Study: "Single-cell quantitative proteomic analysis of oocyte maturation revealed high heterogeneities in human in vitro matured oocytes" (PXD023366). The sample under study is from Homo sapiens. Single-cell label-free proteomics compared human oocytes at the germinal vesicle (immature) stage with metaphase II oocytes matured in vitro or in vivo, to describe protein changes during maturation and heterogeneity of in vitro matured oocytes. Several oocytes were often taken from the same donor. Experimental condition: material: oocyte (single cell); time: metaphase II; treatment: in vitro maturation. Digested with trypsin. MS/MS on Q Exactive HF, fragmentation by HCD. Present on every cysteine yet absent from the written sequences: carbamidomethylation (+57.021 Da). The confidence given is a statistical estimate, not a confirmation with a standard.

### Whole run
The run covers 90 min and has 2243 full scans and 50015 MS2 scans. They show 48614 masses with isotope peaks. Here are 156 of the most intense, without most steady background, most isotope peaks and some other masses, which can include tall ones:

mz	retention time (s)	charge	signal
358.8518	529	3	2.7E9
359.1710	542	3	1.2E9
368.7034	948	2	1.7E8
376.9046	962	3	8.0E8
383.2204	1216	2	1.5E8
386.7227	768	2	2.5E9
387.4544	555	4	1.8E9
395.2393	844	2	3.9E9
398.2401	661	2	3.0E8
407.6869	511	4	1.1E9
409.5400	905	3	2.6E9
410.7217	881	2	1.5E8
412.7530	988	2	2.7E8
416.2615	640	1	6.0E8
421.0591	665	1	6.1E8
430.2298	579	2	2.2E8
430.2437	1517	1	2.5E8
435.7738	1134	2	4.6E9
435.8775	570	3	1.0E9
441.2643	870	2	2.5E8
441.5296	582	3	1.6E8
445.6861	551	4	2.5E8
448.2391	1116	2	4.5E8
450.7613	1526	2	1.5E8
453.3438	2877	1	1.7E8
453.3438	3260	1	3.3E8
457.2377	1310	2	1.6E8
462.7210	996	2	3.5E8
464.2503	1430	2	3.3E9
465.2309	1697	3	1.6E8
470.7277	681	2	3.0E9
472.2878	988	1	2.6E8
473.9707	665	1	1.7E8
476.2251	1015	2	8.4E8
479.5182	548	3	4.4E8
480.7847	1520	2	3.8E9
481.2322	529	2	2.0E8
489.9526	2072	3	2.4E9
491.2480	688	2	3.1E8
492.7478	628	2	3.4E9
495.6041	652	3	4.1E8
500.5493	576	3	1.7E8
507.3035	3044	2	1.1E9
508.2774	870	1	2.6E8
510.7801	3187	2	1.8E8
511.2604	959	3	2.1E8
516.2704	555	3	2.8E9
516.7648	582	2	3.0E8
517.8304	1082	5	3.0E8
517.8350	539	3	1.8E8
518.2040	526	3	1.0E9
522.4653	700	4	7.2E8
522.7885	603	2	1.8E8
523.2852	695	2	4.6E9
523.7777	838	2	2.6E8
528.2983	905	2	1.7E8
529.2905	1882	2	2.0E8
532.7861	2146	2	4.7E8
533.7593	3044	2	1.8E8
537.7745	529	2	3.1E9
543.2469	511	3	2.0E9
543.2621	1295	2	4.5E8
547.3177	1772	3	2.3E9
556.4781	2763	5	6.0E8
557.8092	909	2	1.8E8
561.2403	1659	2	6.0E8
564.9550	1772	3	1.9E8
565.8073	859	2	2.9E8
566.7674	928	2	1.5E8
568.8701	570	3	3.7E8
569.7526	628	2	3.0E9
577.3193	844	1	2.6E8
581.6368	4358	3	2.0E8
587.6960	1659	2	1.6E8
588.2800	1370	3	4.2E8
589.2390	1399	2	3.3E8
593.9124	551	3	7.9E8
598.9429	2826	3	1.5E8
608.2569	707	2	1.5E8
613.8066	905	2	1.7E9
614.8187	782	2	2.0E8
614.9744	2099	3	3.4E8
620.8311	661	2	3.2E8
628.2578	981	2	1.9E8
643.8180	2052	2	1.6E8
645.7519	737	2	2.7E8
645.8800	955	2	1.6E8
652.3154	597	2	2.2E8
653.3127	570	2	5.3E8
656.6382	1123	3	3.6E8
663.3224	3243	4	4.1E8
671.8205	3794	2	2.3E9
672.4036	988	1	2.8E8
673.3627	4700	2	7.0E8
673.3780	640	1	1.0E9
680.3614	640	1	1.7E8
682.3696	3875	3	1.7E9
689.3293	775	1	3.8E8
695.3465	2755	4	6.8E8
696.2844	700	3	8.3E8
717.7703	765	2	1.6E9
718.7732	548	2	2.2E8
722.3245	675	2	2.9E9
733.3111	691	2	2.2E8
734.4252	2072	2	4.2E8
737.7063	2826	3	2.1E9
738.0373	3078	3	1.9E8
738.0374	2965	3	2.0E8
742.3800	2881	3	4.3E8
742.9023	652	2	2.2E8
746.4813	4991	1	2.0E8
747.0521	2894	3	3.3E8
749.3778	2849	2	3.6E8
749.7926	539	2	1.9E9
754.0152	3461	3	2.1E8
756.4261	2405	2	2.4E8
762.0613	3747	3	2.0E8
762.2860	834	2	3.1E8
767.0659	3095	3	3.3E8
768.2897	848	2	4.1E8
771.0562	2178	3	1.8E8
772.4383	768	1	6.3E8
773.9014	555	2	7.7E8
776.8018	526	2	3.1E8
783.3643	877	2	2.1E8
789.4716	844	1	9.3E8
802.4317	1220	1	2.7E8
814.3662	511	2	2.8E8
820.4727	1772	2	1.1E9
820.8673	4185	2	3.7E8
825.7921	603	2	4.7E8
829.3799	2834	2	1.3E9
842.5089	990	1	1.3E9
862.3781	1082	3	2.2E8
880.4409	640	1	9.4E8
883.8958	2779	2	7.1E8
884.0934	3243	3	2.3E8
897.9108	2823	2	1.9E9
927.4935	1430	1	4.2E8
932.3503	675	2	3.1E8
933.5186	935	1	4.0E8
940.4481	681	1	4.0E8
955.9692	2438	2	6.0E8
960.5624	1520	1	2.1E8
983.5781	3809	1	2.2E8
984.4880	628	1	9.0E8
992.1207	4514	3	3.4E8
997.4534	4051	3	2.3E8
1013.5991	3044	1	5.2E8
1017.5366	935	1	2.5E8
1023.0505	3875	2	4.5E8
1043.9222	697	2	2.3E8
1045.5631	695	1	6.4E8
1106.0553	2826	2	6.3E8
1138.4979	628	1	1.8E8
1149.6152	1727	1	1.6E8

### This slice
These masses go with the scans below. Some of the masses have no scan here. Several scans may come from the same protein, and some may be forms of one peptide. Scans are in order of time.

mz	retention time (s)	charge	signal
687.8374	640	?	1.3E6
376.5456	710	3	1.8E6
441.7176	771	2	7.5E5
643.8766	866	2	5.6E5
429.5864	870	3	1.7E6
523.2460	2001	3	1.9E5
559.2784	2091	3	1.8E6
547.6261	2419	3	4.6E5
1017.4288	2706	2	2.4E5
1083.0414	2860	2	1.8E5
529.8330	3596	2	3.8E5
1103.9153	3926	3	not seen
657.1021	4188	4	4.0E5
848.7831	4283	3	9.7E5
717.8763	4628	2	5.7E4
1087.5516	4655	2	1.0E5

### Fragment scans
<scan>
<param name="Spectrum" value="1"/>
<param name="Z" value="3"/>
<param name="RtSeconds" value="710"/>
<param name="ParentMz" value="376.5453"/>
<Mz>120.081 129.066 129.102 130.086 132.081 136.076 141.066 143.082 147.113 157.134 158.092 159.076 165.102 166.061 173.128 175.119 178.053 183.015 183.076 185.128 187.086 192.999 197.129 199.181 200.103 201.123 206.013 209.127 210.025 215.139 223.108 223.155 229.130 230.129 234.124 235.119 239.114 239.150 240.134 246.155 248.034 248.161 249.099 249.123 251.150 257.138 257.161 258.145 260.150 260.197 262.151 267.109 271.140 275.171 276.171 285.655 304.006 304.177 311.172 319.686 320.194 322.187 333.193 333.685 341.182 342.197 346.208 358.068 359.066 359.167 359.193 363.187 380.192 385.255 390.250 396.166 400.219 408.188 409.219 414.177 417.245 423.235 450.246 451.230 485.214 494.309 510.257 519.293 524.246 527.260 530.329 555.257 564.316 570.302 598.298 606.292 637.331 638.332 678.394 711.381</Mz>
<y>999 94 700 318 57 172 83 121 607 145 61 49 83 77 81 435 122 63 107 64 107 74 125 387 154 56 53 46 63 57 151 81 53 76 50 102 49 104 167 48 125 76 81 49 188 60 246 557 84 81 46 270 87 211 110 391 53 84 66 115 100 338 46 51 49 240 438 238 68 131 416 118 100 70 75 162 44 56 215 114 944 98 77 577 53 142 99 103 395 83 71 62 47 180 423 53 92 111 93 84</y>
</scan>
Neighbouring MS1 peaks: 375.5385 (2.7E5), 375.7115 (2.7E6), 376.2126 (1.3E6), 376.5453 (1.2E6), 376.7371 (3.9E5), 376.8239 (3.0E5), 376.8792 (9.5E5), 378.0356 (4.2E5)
What it could be:
* AIHEFLAAQK | 99%
From: Biorientation of chromosomes in cell division protein 1 (BOD1, Q96IK1)
Identified fragments: 120.081: immonium F; 129.102: y1-H2O; 130.086: y1-NH3; 147.113: y1; 157.134: a2; 185.128: b2; 209.127: y4 2+; 257.161: y2-H2O; 258.145: y2-NH3; 271.140: int AAQ; 275.171: y2; 304.177: b3-H2O; 322.187: b3; 346.208: y3; 380.192: int IHE; 396.166: int HEF-H2O; 400.219: y4-NH3; 414.177: int HEF; 417.245: y4; 423.235: a4; 451.230: b4; 527.260: int IHEF; 530.329: y5; 564.316: parent 2+; 570.302: a5; 598.298: b5; 711.381: b6

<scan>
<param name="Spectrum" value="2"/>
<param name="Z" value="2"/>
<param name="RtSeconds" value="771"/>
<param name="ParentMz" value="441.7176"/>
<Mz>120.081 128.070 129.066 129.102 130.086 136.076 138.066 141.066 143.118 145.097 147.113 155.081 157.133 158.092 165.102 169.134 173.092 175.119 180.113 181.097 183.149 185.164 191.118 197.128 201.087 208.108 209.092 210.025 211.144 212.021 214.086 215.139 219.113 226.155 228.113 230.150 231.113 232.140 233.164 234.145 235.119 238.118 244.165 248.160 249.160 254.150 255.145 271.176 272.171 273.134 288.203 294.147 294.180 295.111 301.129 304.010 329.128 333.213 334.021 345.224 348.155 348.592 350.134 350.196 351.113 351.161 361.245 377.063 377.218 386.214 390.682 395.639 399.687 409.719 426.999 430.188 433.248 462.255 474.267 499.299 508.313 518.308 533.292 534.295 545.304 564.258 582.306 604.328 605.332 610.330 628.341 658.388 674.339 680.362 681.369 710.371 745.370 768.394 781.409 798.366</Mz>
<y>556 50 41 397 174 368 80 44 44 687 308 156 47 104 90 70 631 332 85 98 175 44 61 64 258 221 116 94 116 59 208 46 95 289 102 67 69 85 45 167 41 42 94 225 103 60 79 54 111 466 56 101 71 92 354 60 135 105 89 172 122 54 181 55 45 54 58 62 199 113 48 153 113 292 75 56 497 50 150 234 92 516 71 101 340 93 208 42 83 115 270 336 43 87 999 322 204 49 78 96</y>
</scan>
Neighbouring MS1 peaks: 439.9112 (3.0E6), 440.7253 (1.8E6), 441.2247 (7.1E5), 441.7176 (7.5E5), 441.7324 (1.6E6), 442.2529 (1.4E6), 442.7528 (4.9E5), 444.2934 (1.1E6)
What it could be:
* [Gln->pyro-Glu]-QPEAELGR | 90%
From: E3 ubiquitin-protein ligase RNF216 (RNF216, Q9NWF9)
Identified fragments: 158.092: y1-NH3; 175.119: y1; 181.097: a2; 209.092: b2; 232.140: y2; 345.224: y3; 474.267: y4; 545.304: y5
Probable second peptide in the scan: TASDFITK (2+, m/z 441.73): 147.113: y1; 173.092: b2; 248.160: y2; 361.245: y3; 508.313: y4; 710.371: y6; 781.409: y7

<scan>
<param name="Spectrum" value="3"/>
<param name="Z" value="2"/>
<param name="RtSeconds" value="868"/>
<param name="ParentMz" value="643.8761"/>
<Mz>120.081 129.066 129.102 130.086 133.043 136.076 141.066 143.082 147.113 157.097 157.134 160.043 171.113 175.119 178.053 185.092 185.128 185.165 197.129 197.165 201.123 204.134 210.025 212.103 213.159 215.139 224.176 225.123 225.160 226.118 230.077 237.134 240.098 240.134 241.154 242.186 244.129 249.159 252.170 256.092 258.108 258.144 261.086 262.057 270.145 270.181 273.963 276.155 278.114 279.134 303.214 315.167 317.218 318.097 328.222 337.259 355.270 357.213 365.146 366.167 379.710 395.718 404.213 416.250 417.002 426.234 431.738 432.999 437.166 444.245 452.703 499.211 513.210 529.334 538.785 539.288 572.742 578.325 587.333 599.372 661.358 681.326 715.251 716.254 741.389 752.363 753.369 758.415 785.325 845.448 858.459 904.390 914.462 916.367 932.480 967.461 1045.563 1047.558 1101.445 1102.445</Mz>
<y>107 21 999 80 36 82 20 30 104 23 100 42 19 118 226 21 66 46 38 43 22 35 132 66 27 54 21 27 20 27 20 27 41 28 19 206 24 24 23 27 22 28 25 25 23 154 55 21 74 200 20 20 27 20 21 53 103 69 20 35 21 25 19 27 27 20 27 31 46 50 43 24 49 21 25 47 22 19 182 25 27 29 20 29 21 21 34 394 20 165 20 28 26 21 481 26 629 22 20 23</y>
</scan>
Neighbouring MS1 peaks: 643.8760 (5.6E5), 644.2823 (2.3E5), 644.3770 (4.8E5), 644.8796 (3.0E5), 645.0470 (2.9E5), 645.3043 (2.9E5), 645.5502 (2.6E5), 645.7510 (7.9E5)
What it could be:
* IKLSSPATLNSR | 99%
From: Trypsin (P00761, Sus scrofa), a common contaminant
Identified fragments: 175.119: y1; 224.176: b2-H2O; 225.160: b2-NH3; 242.186: b2; 270.145: int PAT; 315.167: int LNS; 337.259: b3-H2O; 355.270: b3; 379.710: y7 2+; 416.250: int KLSS; 529.334: b5; 578.325: y11-H2O 2+; 587.333: y11 2+; 661.358: y6; 741.389: y7-NH3; 758.415: y7; 845.448: y8; 914.462: y9-H2O; 932.480: y9; 1045.563: y10

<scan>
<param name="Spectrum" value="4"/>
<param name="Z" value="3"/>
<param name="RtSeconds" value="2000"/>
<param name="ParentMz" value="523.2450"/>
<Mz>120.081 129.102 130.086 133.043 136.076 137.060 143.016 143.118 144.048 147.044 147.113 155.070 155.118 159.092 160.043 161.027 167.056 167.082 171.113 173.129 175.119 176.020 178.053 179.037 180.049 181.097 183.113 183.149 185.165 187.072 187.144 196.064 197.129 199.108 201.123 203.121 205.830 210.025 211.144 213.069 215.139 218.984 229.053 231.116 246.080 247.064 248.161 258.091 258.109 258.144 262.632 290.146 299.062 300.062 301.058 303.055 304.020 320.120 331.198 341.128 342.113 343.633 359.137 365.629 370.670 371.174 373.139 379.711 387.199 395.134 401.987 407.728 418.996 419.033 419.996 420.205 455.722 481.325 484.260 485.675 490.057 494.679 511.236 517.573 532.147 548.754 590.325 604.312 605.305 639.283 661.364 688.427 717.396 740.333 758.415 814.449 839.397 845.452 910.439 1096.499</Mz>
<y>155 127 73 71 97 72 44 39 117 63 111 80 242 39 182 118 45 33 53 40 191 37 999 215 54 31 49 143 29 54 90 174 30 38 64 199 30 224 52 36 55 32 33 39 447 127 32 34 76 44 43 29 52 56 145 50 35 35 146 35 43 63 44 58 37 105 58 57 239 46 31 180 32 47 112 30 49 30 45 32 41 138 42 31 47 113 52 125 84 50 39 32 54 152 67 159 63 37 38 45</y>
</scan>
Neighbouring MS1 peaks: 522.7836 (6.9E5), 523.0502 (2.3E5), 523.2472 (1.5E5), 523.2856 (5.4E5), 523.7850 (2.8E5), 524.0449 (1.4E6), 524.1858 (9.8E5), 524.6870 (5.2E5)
What it could be:
* CPTLGEAVTDHPDR | 99%
From: T-cell leukemia/lymphoma protein 1A (TCL1A, P56279)
Identified fragments: 133.043: a1; 175.119: y1; 258.091: b2; 262.632: y4 2+; 290.146: y2; 341.128: b3-H2O; 359.137: b3; 370.670: y6 2+; 387.199: y3; 420.205: y7 2+; 455.722: y8 2+; 511.236: b5-H2O; 517.573: parent-NH3 3+; 548.754: y10 2+; 639.283: y5; 740.333: y6; 839.397: y7; 910.439: y8; 1096.499: y10

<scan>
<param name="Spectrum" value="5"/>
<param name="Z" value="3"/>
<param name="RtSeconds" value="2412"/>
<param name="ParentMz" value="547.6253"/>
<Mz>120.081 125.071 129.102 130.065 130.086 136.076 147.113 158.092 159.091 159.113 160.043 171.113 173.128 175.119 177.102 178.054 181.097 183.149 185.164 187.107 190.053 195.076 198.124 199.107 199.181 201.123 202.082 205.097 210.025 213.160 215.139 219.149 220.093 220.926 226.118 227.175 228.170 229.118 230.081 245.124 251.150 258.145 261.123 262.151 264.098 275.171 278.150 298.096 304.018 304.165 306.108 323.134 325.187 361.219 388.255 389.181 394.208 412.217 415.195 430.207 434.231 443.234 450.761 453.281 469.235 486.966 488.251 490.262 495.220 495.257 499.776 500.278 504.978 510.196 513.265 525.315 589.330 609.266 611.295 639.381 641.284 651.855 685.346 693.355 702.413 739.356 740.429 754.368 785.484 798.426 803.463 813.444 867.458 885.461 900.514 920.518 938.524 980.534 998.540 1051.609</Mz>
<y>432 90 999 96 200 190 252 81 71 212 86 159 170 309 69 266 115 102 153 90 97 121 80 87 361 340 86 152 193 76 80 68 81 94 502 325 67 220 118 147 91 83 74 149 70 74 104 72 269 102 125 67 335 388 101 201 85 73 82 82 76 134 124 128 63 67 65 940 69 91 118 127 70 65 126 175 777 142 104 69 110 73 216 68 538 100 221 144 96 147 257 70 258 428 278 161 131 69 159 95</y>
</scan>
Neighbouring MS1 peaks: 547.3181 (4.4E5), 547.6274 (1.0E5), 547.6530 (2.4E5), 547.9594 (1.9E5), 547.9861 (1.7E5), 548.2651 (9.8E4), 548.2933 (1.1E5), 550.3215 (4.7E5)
What it could be:
* NPQGFVLSLCHLQK | 99%
From: Growth factor receptor-bound protein 7 (GRB7, Q14451)
Identified fragments: 120.081: immonium F; 129.102: y1-H2O; 130.086: y1-NH3; 147.113: y1; 195.076: b2-NH3; 258.145: y2-NH3; 275.171: y2; 323.134: b3-NH3; 388.255: y3; 434.231: y7-H2O 2+; 443.234: y7 2+; 499.776: y8 2+; 500.278: y8 2+ isotope; 525.315: y4; 685.346: y5; 798.426: y6; 867.458: y7-H2O; 885.461: y7; 980.534: y8-H2O; 998.540: y8
Probable second peptide in the scan: KVPQVSTPTLVEVSR (3+, m/z 547.32): 175.119: y1; 228.170: b2; 262.151: y2; 361.219: y3; 453.281: b4; 490.262: y4; 589.330: y5; 639.381: b6; 702.413: y6; 740.429: b7; 803.463: y7; 900.514: y8; 938.524: b9; 1051.609: b10

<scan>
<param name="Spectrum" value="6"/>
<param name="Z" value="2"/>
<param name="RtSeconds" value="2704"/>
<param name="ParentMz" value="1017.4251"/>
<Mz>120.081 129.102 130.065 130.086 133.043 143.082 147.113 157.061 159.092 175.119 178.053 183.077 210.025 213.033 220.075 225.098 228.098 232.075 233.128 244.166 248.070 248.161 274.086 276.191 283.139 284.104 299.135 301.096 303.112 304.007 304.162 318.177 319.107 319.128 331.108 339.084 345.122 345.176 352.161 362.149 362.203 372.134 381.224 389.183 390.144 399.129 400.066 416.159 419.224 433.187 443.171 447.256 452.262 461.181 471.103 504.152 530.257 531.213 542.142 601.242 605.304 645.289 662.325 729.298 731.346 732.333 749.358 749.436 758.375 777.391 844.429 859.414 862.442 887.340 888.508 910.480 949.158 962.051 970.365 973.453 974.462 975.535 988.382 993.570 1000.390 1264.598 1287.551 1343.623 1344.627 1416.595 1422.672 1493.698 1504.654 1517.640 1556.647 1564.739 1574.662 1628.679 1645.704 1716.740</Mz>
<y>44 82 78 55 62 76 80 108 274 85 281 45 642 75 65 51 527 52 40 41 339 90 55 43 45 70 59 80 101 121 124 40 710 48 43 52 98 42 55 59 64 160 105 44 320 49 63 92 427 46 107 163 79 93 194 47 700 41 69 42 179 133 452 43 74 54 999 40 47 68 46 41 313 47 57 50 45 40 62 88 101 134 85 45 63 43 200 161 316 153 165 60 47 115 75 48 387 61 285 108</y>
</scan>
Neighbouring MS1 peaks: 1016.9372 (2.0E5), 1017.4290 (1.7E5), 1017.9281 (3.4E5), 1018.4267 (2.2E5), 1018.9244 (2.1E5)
What it could be:
* WNDNCPSWN[Deamidated]TIDPEER | 50%
* WNDNCPSWNTIDPEER with an M+1 precursor | 25%
* WNDN[Deamidated]CPSWNTIDPEER | 15%
From: Calpain-2 catalytic subunit (CAPN2, P17655)
Identified fragments (top candidate): 133.043: immonium C(cam); 159.092: immonium W; 175.119: y1; 284.104: b2-NH3; 304.162: y2; 399.129: b3-NH3; 416.159: b3; 530.257: y4; 645.289: y5; 758.375: y6; 859.414: y7; 974.462: y8; 1344.627: y11; 1504.654: y12

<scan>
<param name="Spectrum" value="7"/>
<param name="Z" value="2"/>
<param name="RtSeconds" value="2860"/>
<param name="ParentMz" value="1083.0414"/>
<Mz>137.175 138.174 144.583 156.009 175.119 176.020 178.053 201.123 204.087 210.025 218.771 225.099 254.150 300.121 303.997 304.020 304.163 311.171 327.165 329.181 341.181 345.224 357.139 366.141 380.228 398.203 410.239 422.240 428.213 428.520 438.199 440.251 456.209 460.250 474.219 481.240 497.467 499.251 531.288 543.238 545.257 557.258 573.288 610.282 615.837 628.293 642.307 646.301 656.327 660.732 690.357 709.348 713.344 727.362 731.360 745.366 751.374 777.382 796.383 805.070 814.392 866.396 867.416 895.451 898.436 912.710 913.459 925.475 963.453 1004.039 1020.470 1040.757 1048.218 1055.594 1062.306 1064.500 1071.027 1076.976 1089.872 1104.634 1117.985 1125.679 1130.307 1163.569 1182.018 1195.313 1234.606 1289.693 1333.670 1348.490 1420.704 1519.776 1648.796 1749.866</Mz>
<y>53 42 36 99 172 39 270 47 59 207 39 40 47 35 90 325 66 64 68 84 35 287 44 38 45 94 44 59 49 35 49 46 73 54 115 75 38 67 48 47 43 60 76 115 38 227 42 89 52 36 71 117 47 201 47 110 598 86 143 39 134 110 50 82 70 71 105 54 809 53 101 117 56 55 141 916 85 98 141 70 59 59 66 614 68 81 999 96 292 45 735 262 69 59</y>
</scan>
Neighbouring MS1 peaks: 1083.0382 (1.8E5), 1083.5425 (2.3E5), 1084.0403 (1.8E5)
What it could be:
* ATVGSTEVSVAVTPDGYADAVR | 99%
From: Bifunctional peptidase and (3S)-lysyl hydroxylase JMJD7 (JMJD7, P0C870) (or a close relative)
Identified fragments: 175.119: y1; 201.123: int TV; 254.150: b3-H2O; 311.171: b4-H2O; 329.181: b4; 345.224: y3; 398.203: b5-H2O; 460.250: y4; 499.251: b6-H2O; 531.288: y5; 573.288: y11-H2O 2+; 628.293: b7-H2O; 646.301: b7; 727.362: b8-H2O; 745.366: b8; 751.374: y7; 814.392: b9-H2O; 866.396: y8; 913.459: b10-H2O; 963.453: y9; 1064.500: y10; 1163.569: y11; 1234.606: y12; 1333.670: y13; 1420.704: y14; 1519.776: y15; 1648.796: y16; 1749.866: y17

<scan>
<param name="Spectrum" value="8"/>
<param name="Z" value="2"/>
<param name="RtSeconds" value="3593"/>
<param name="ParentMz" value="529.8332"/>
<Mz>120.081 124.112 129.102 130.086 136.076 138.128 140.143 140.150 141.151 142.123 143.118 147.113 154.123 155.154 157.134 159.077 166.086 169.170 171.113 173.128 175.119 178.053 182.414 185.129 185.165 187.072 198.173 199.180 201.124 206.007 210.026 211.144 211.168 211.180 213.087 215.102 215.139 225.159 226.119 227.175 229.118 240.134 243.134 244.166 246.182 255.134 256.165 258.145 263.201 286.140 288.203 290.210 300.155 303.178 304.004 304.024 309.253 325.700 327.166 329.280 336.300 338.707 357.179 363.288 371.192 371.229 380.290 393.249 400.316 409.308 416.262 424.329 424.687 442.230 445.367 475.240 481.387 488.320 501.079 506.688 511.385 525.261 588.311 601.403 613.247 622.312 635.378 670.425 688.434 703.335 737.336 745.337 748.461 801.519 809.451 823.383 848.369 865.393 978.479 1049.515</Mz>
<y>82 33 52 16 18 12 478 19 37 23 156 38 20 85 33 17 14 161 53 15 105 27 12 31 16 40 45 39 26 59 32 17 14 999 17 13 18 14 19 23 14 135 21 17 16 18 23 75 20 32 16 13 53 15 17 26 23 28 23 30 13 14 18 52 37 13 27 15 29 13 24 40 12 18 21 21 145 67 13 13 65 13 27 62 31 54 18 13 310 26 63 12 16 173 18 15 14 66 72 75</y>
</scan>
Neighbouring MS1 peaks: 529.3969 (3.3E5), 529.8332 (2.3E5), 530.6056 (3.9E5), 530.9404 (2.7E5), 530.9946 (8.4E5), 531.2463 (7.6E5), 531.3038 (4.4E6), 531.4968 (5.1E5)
What it could be:
* GSILSLSLLR | 99%
From: Alpha-mannosidase 2C1 (MAN2C1, Q9NTJ4)
Identified fragments: 175.119: y1; 240.134: b3-H2O; 258.145: b3; 288.203: y2; 371.229: b4; 488.320: y4; 601.403: y5; 670.425: y6-H2O; 688.434: y6; 801.519: y7
Probable second peptide in the scan: AVDALAALQDFYHR (3+, m/z 530.61): 171.113: b2; 286.140: b3; 357.179: b4; 475.240: y3; 622.312: y4; 737.336: y5; 865.393: y6; 978.479: y7; 1049.515: y8

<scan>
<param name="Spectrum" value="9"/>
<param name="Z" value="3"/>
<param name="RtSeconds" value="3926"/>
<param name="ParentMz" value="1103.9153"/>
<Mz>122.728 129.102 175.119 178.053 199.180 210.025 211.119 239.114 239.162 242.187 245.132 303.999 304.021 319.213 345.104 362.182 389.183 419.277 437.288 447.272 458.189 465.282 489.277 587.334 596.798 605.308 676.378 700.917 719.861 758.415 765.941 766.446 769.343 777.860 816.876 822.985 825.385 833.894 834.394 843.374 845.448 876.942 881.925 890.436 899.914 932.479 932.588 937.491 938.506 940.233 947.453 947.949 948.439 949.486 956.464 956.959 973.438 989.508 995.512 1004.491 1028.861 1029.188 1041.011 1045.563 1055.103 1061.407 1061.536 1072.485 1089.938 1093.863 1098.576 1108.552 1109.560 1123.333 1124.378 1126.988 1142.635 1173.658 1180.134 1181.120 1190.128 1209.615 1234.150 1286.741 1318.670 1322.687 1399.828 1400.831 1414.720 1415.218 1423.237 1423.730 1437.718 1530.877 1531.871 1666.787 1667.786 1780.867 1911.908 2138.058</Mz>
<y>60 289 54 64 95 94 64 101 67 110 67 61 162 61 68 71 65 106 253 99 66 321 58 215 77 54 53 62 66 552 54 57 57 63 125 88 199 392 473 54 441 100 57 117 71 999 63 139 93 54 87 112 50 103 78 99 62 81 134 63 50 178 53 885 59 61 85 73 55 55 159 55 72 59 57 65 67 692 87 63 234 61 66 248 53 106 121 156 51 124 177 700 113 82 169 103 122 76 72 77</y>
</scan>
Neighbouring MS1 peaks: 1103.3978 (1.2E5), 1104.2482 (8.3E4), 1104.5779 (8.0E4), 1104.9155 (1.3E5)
Compared with scan 3, the neutral mass is about 2022.99 Da heavier. Recurring here: that scan's y1, y7, y8, y9, y10 and y11 2+.
What it could be:
* IITHPNFNGNTLDNDIMLIKLSSPATLNSR | 99%
From: Trypsin (P00761, Sus scrofa), a common contaminant
Identified fragments: 175.119: y1; 199.180: a2; 211.119: int TH-CO; 239.114: int TH; 242.187: int IK; 245.132: int IM; 345.104: int DND; 437.288: a4; 447.272: b4-H2O; 458.189: int LDND; 465.282: b4; 489.277: y4; 587.334: y11 2+; 596.798: b11-NH3 2+; 605.308: b11 2+; 676.378: b6; 758.415: y7; 765.941: y14 2+; 766.446: y14 2+ isotope; 825.385: b15-NH3 2+; 833.894: b15 2+; 834.394: b15 2+ isotope; 845.448: y8; 881.925: b16-NH3 2+; 890.436: b16 2+; 932.479: y9; 937.491: b8; 947.453: b17-NH3 2+; 947.949: b17-NH3 2+ isotope; 1045.563: y10; 1108.552: b10; 1109.560: b10 isotope; 1173.658: y11; 1181.120: b21-NH3 2+; 1286.741: y12; 1322.687: b12; 1399.828: y13; 1400.831: y13 isotope; 1414.720: y26-NH3 2+; 1415.218: y26-NH3 2+ isotope; 1423.237: y26 2+; 1437.718: b13; 1530.877: y14; 1666.787: b15; 1667.786: b15 isotope

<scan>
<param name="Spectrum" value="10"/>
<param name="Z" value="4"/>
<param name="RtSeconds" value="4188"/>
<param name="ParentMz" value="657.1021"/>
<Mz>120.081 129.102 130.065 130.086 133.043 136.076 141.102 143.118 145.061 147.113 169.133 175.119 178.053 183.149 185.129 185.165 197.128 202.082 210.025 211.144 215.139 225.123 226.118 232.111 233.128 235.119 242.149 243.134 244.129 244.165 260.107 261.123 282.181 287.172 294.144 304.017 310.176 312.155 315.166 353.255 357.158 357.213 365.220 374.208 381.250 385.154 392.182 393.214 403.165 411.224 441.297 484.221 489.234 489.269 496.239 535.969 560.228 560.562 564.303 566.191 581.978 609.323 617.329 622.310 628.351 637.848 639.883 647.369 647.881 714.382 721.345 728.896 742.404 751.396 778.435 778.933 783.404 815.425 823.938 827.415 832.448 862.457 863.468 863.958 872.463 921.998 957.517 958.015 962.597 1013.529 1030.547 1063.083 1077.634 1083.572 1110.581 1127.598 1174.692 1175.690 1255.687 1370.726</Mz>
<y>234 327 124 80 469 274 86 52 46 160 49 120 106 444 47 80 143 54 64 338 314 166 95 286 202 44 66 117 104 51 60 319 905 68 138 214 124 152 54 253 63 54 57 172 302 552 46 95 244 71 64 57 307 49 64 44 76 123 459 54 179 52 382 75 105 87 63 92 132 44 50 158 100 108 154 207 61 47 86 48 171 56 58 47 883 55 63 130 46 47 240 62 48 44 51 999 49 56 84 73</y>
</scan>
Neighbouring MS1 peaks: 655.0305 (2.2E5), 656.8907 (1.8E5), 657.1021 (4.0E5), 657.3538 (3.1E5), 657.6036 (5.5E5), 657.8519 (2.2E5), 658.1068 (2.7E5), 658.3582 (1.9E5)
What it could be:
* ELCVPLAVPYLDKPPTPLHFYR | 99%
From: Bifunctional peptidase and (3S)-lysyl hydroxylase JMJD7 (JMJD7, P0C870) (or a close relative)
Identified fragments: 120.081: immonium F; 133.043: immonium C(cam); 136.076: immonium Y; 175.119: y1; 215.139: a2; 225.123: b2-H2O; 243.134: b2; 282.181: int PLA; 357.158: int CVP; 357.213: int LDK; 374.208: int PYL; 381.250: int VPLA; 385.154: b3-H2O; 392.182: int YLD; 393.214: int PPTP; 403.165: b3; 484.221: b4-H2O; 489.234: int PYLD; 564.303: y9 2+; 581.978: y14 3+; 617.329: int PYLDK; 622.310: y4; 628.351: y10 2+; 714.382: b19 3+; 742.404: y12 2+; 783.404: b7; 815.425: y6-NH3; 823.938: y13 2+; 832.448: y6; 863.958: y14-NH3 2+; 872.463: y14 2+; 921.998: y15 2+; 957.517: y16 2+; 958.015: y16 2+ isotope; 1013.529: y8-NH3; 1030.547: y8; 1110.581: y9-NH3; 1127.598: y9

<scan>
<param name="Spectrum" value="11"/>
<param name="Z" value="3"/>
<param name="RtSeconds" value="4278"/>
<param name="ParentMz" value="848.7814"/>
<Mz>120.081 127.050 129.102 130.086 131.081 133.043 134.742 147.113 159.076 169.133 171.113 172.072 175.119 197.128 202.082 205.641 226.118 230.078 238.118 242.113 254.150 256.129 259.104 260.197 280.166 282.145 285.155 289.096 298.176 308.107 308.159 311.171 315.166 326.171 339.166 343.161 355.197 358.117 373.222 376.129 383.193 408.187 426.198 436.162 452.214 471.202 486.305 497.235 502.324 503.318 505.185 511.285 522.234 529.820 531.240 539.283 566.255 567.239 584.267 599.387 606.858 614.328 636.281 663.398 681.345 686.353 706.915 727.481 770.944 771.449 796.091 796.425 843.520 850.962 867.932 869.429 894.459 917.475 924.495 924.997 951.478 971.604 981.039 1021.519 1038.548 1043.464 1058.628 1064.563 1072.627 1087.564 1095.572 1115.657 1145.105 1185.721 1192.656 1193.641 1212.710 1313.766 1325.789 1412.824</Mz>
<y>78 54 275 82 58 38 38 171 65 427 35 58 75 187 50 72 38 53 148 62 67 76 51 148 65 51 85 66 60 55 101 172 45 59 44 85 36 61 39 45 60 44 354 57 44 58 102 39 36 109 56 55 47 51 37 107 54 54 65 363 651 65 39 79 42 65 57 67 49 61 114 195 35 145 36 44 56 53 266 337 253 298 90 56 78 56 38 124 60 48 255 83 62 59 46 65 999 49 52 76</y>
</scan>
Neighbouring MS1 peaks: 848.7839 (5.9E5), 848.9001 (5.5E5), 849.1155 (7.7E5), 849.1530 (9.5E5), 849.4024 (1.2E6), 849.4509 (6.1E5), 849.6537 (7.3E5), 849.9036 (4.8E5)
What it could be:
* ASPVNDIFCQSLPGSPFKPLTLR | 99%
From: Endoplasmic reticulum lectin 1 (ERLEC1, Q96DZ1)
Identified fragments: 120.081: immonium F; 131.081: a2; 133.043: immonium C(cam); 159.076: b2; 169.133: int PV-CO; 175.119: y1; 197.128: int PV; 202.082: int ND-CO; 230.078: int ND; 238.118: b3-H2O; 242.113: int PGS; 256.129: b3; 280.166: int SLP-H2O; 289.096: int CQ; 298.176: int SLP; 308.107: int FC; 311.171: int PVN; 339.166: int PGSP; 343.161: int NDI; 355.197: b4; 358.117: int CQS-H2O; 373.222: int PFK; 376.129: int CQS; 426.198: int PVND; 436.162: int FCQ; 452.214: b5-NH3; 486.305: y8 2+; 529.820: y9 2+; 539.283: int PVNDI; 566.255: b6-H2O; 567.239: b6-NH3; 584.267: b6; 599.387: y5; 606.858: y11 2+; 614.328: int PGSPFK; 663.398: y12 2+; 686.353: int PVNDIF; 706.915: y13 2+; 727.481: y6; 770.944: y14 2+; 771.449: y14 2+ isotope; 796.091: y21 3+; 796.425: y21 3+ isotope; 850.962: y15 2+; 924.495: y16 2+; 924.997: y16 2+ isotope; 971.604: y8; 981.039: y17 2+; 1038.548: y18 2+; 1058.628: y9; 1095.572: y19 2+; 1115.657: y10; 1145.105: y20 2+; 1193.641: y21 2+; 1212.710: y11; 1325.789: y12; 1412.824: y13

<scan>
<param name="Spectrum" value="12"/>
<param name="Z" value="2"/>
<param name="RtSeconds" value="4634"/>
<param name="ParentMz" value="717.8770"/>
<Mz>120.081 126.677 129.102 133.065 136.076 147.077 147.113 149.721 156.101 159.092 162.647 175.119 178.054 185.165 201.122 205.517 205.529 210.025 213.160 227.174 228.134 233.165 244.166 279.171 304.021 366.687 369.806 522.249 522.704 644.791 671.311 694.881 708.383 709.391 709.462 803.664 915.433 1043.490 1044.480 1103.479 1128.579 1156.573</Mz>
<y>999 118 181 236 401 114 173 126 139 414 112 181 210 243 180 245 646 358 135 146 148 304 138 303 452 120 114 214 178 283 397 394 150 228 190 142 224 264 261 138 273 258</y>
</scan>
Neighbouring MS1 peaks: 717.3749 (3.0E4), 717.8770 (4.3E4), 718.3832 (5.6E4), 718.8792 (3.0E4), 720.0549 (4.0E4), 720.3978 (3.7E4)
What it could be: no peptide assigned

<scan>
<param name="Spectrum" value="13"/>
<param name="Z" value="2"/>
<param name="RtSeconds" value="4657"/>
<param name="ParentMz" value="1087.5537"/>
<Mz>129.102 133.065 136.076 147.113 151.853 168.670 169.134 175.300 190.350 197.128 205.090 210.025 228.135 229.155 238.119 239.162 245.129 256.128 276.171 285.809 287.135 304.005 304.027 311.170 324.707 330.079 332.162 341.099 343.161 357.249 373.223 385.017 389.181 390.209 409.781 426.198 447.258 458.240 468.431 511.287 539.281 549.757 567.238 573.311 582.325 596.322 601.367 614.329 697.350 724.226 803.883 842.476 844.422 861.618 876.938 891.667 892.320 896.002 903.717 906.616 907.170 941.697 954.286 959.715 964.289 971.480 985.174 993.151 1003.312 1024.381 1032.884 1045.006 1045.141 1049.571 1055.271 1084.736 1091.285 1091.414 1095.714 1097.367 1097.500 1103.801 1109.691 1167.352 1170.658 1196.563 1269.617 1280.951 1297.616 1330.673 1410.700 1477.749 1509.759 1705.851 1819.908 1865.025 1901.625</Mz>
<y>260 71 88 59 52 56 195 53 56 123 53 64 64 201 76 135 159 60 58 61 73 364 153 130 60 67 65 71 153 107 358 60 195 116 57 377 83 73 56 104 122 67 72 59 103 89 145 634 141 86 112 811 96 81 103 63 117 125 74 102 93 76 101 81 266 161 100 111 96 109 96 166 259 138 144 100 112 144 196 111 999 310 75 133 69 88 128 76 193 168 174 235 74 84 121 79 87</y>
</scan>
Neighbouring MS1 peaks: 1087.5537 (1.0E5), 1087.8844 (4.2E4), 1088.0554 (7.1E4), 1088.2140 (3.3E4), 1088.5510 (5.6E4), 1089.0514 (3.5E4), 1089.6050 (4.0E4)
Compared with scan 11, the neutral mass is about 370.23 Da lighter. The peaks in common include scan 11's b3. Shifted by that mass: scan 11's y5 to 229.155 (y2 here), y6 to 357.249 (y3 here), y8 to 601.367 (y5 here), y11 to 842.476 (y8 here).
What it could be:
* ASPVNDIFCQSLPGSPFKPL | 99%
From: Endoplasmic reticulum lectin 1 (ERLEC1, Q96DZ1)
Identified fragments: 228.135: a3; 229.155: y2; 238.119: b3-H2O; 256.128: b3; 357.249: y3; 567.238: b6-NH3; 601.367: y5; 697.350: b7; 842.476: y8; 844.422: b8; 1170.658: y11; 1330.673: y12; 1477.749: y13; 1705.851: y15; 1819.908: y16

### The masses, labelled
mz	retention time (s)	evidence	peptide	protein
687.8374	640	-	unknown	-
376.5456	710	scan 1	AIHEFLAAQK	BOD1
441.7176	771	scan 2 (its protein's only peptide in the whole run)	[Gln->pyro-Glu]-QPEAELGR	RNF216 (rests on one peptide)
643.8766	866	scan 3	IKLSSPATLNSR	Trypsin (P00761) of Sus scrofa, a contaminant
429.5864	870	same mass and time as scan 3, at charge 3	IKLSSPATLNSR	Trypsin (P00761) of Sus scrofa, a contaminant
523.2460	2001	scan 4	CPTLGEAVTDHPDR	TCL1A
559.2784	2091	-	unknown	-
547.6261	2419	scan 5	NPQGFVLSLCHLQK	GRB7
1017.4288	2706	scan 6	WNDNCPSWN[Deamidated]TIDPEER (modification uncertain)	CAPN2
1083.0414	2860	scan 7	ATVGSTEVSVAVTPDGYADAVR	JMJD7 (or a close relative)
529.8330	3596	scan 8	GSILSLSLLR	MAN2C1
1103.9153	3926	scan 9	IITHPNFNGNTLDNDIMLIKLSSPATLNSR	Trypsin (P00761) of Sus scrofa, a contaminant
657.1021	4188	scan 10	ELCVPLAVPYLDKPPTPLHFYR	JMJD7 (or a close relative)
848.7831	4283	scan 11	ASPVNDIFCQSLPGSPFKPLTLR	ERLEC1
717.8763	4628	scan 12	unknown	-
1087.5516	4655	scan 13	ASPVNDIFCQSLPGSPFKPL	ERLEC1

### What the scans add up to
- Scans 3 and 9: 2 peptides of Trypsin (P00761, Sus scrofa), a common contaminant. These scans cover residues 78-107 of its 231 residues.
- Scans 7 and 10: 2 peptides of Bifunctional peptidase and (3S)-lysyl hydroxylase JMJD7 (JMJD7, P0C870). These scans cover residues 22-43 and 74-95 of its 316 residues. Each could also come from a close relative.
- Scans 11 and 13: 2 peptides of Endoplasmic reticulum lectin 1 (ERLEC1, Q96DZ1). These scans cover residues 253-275 of its 483 residues.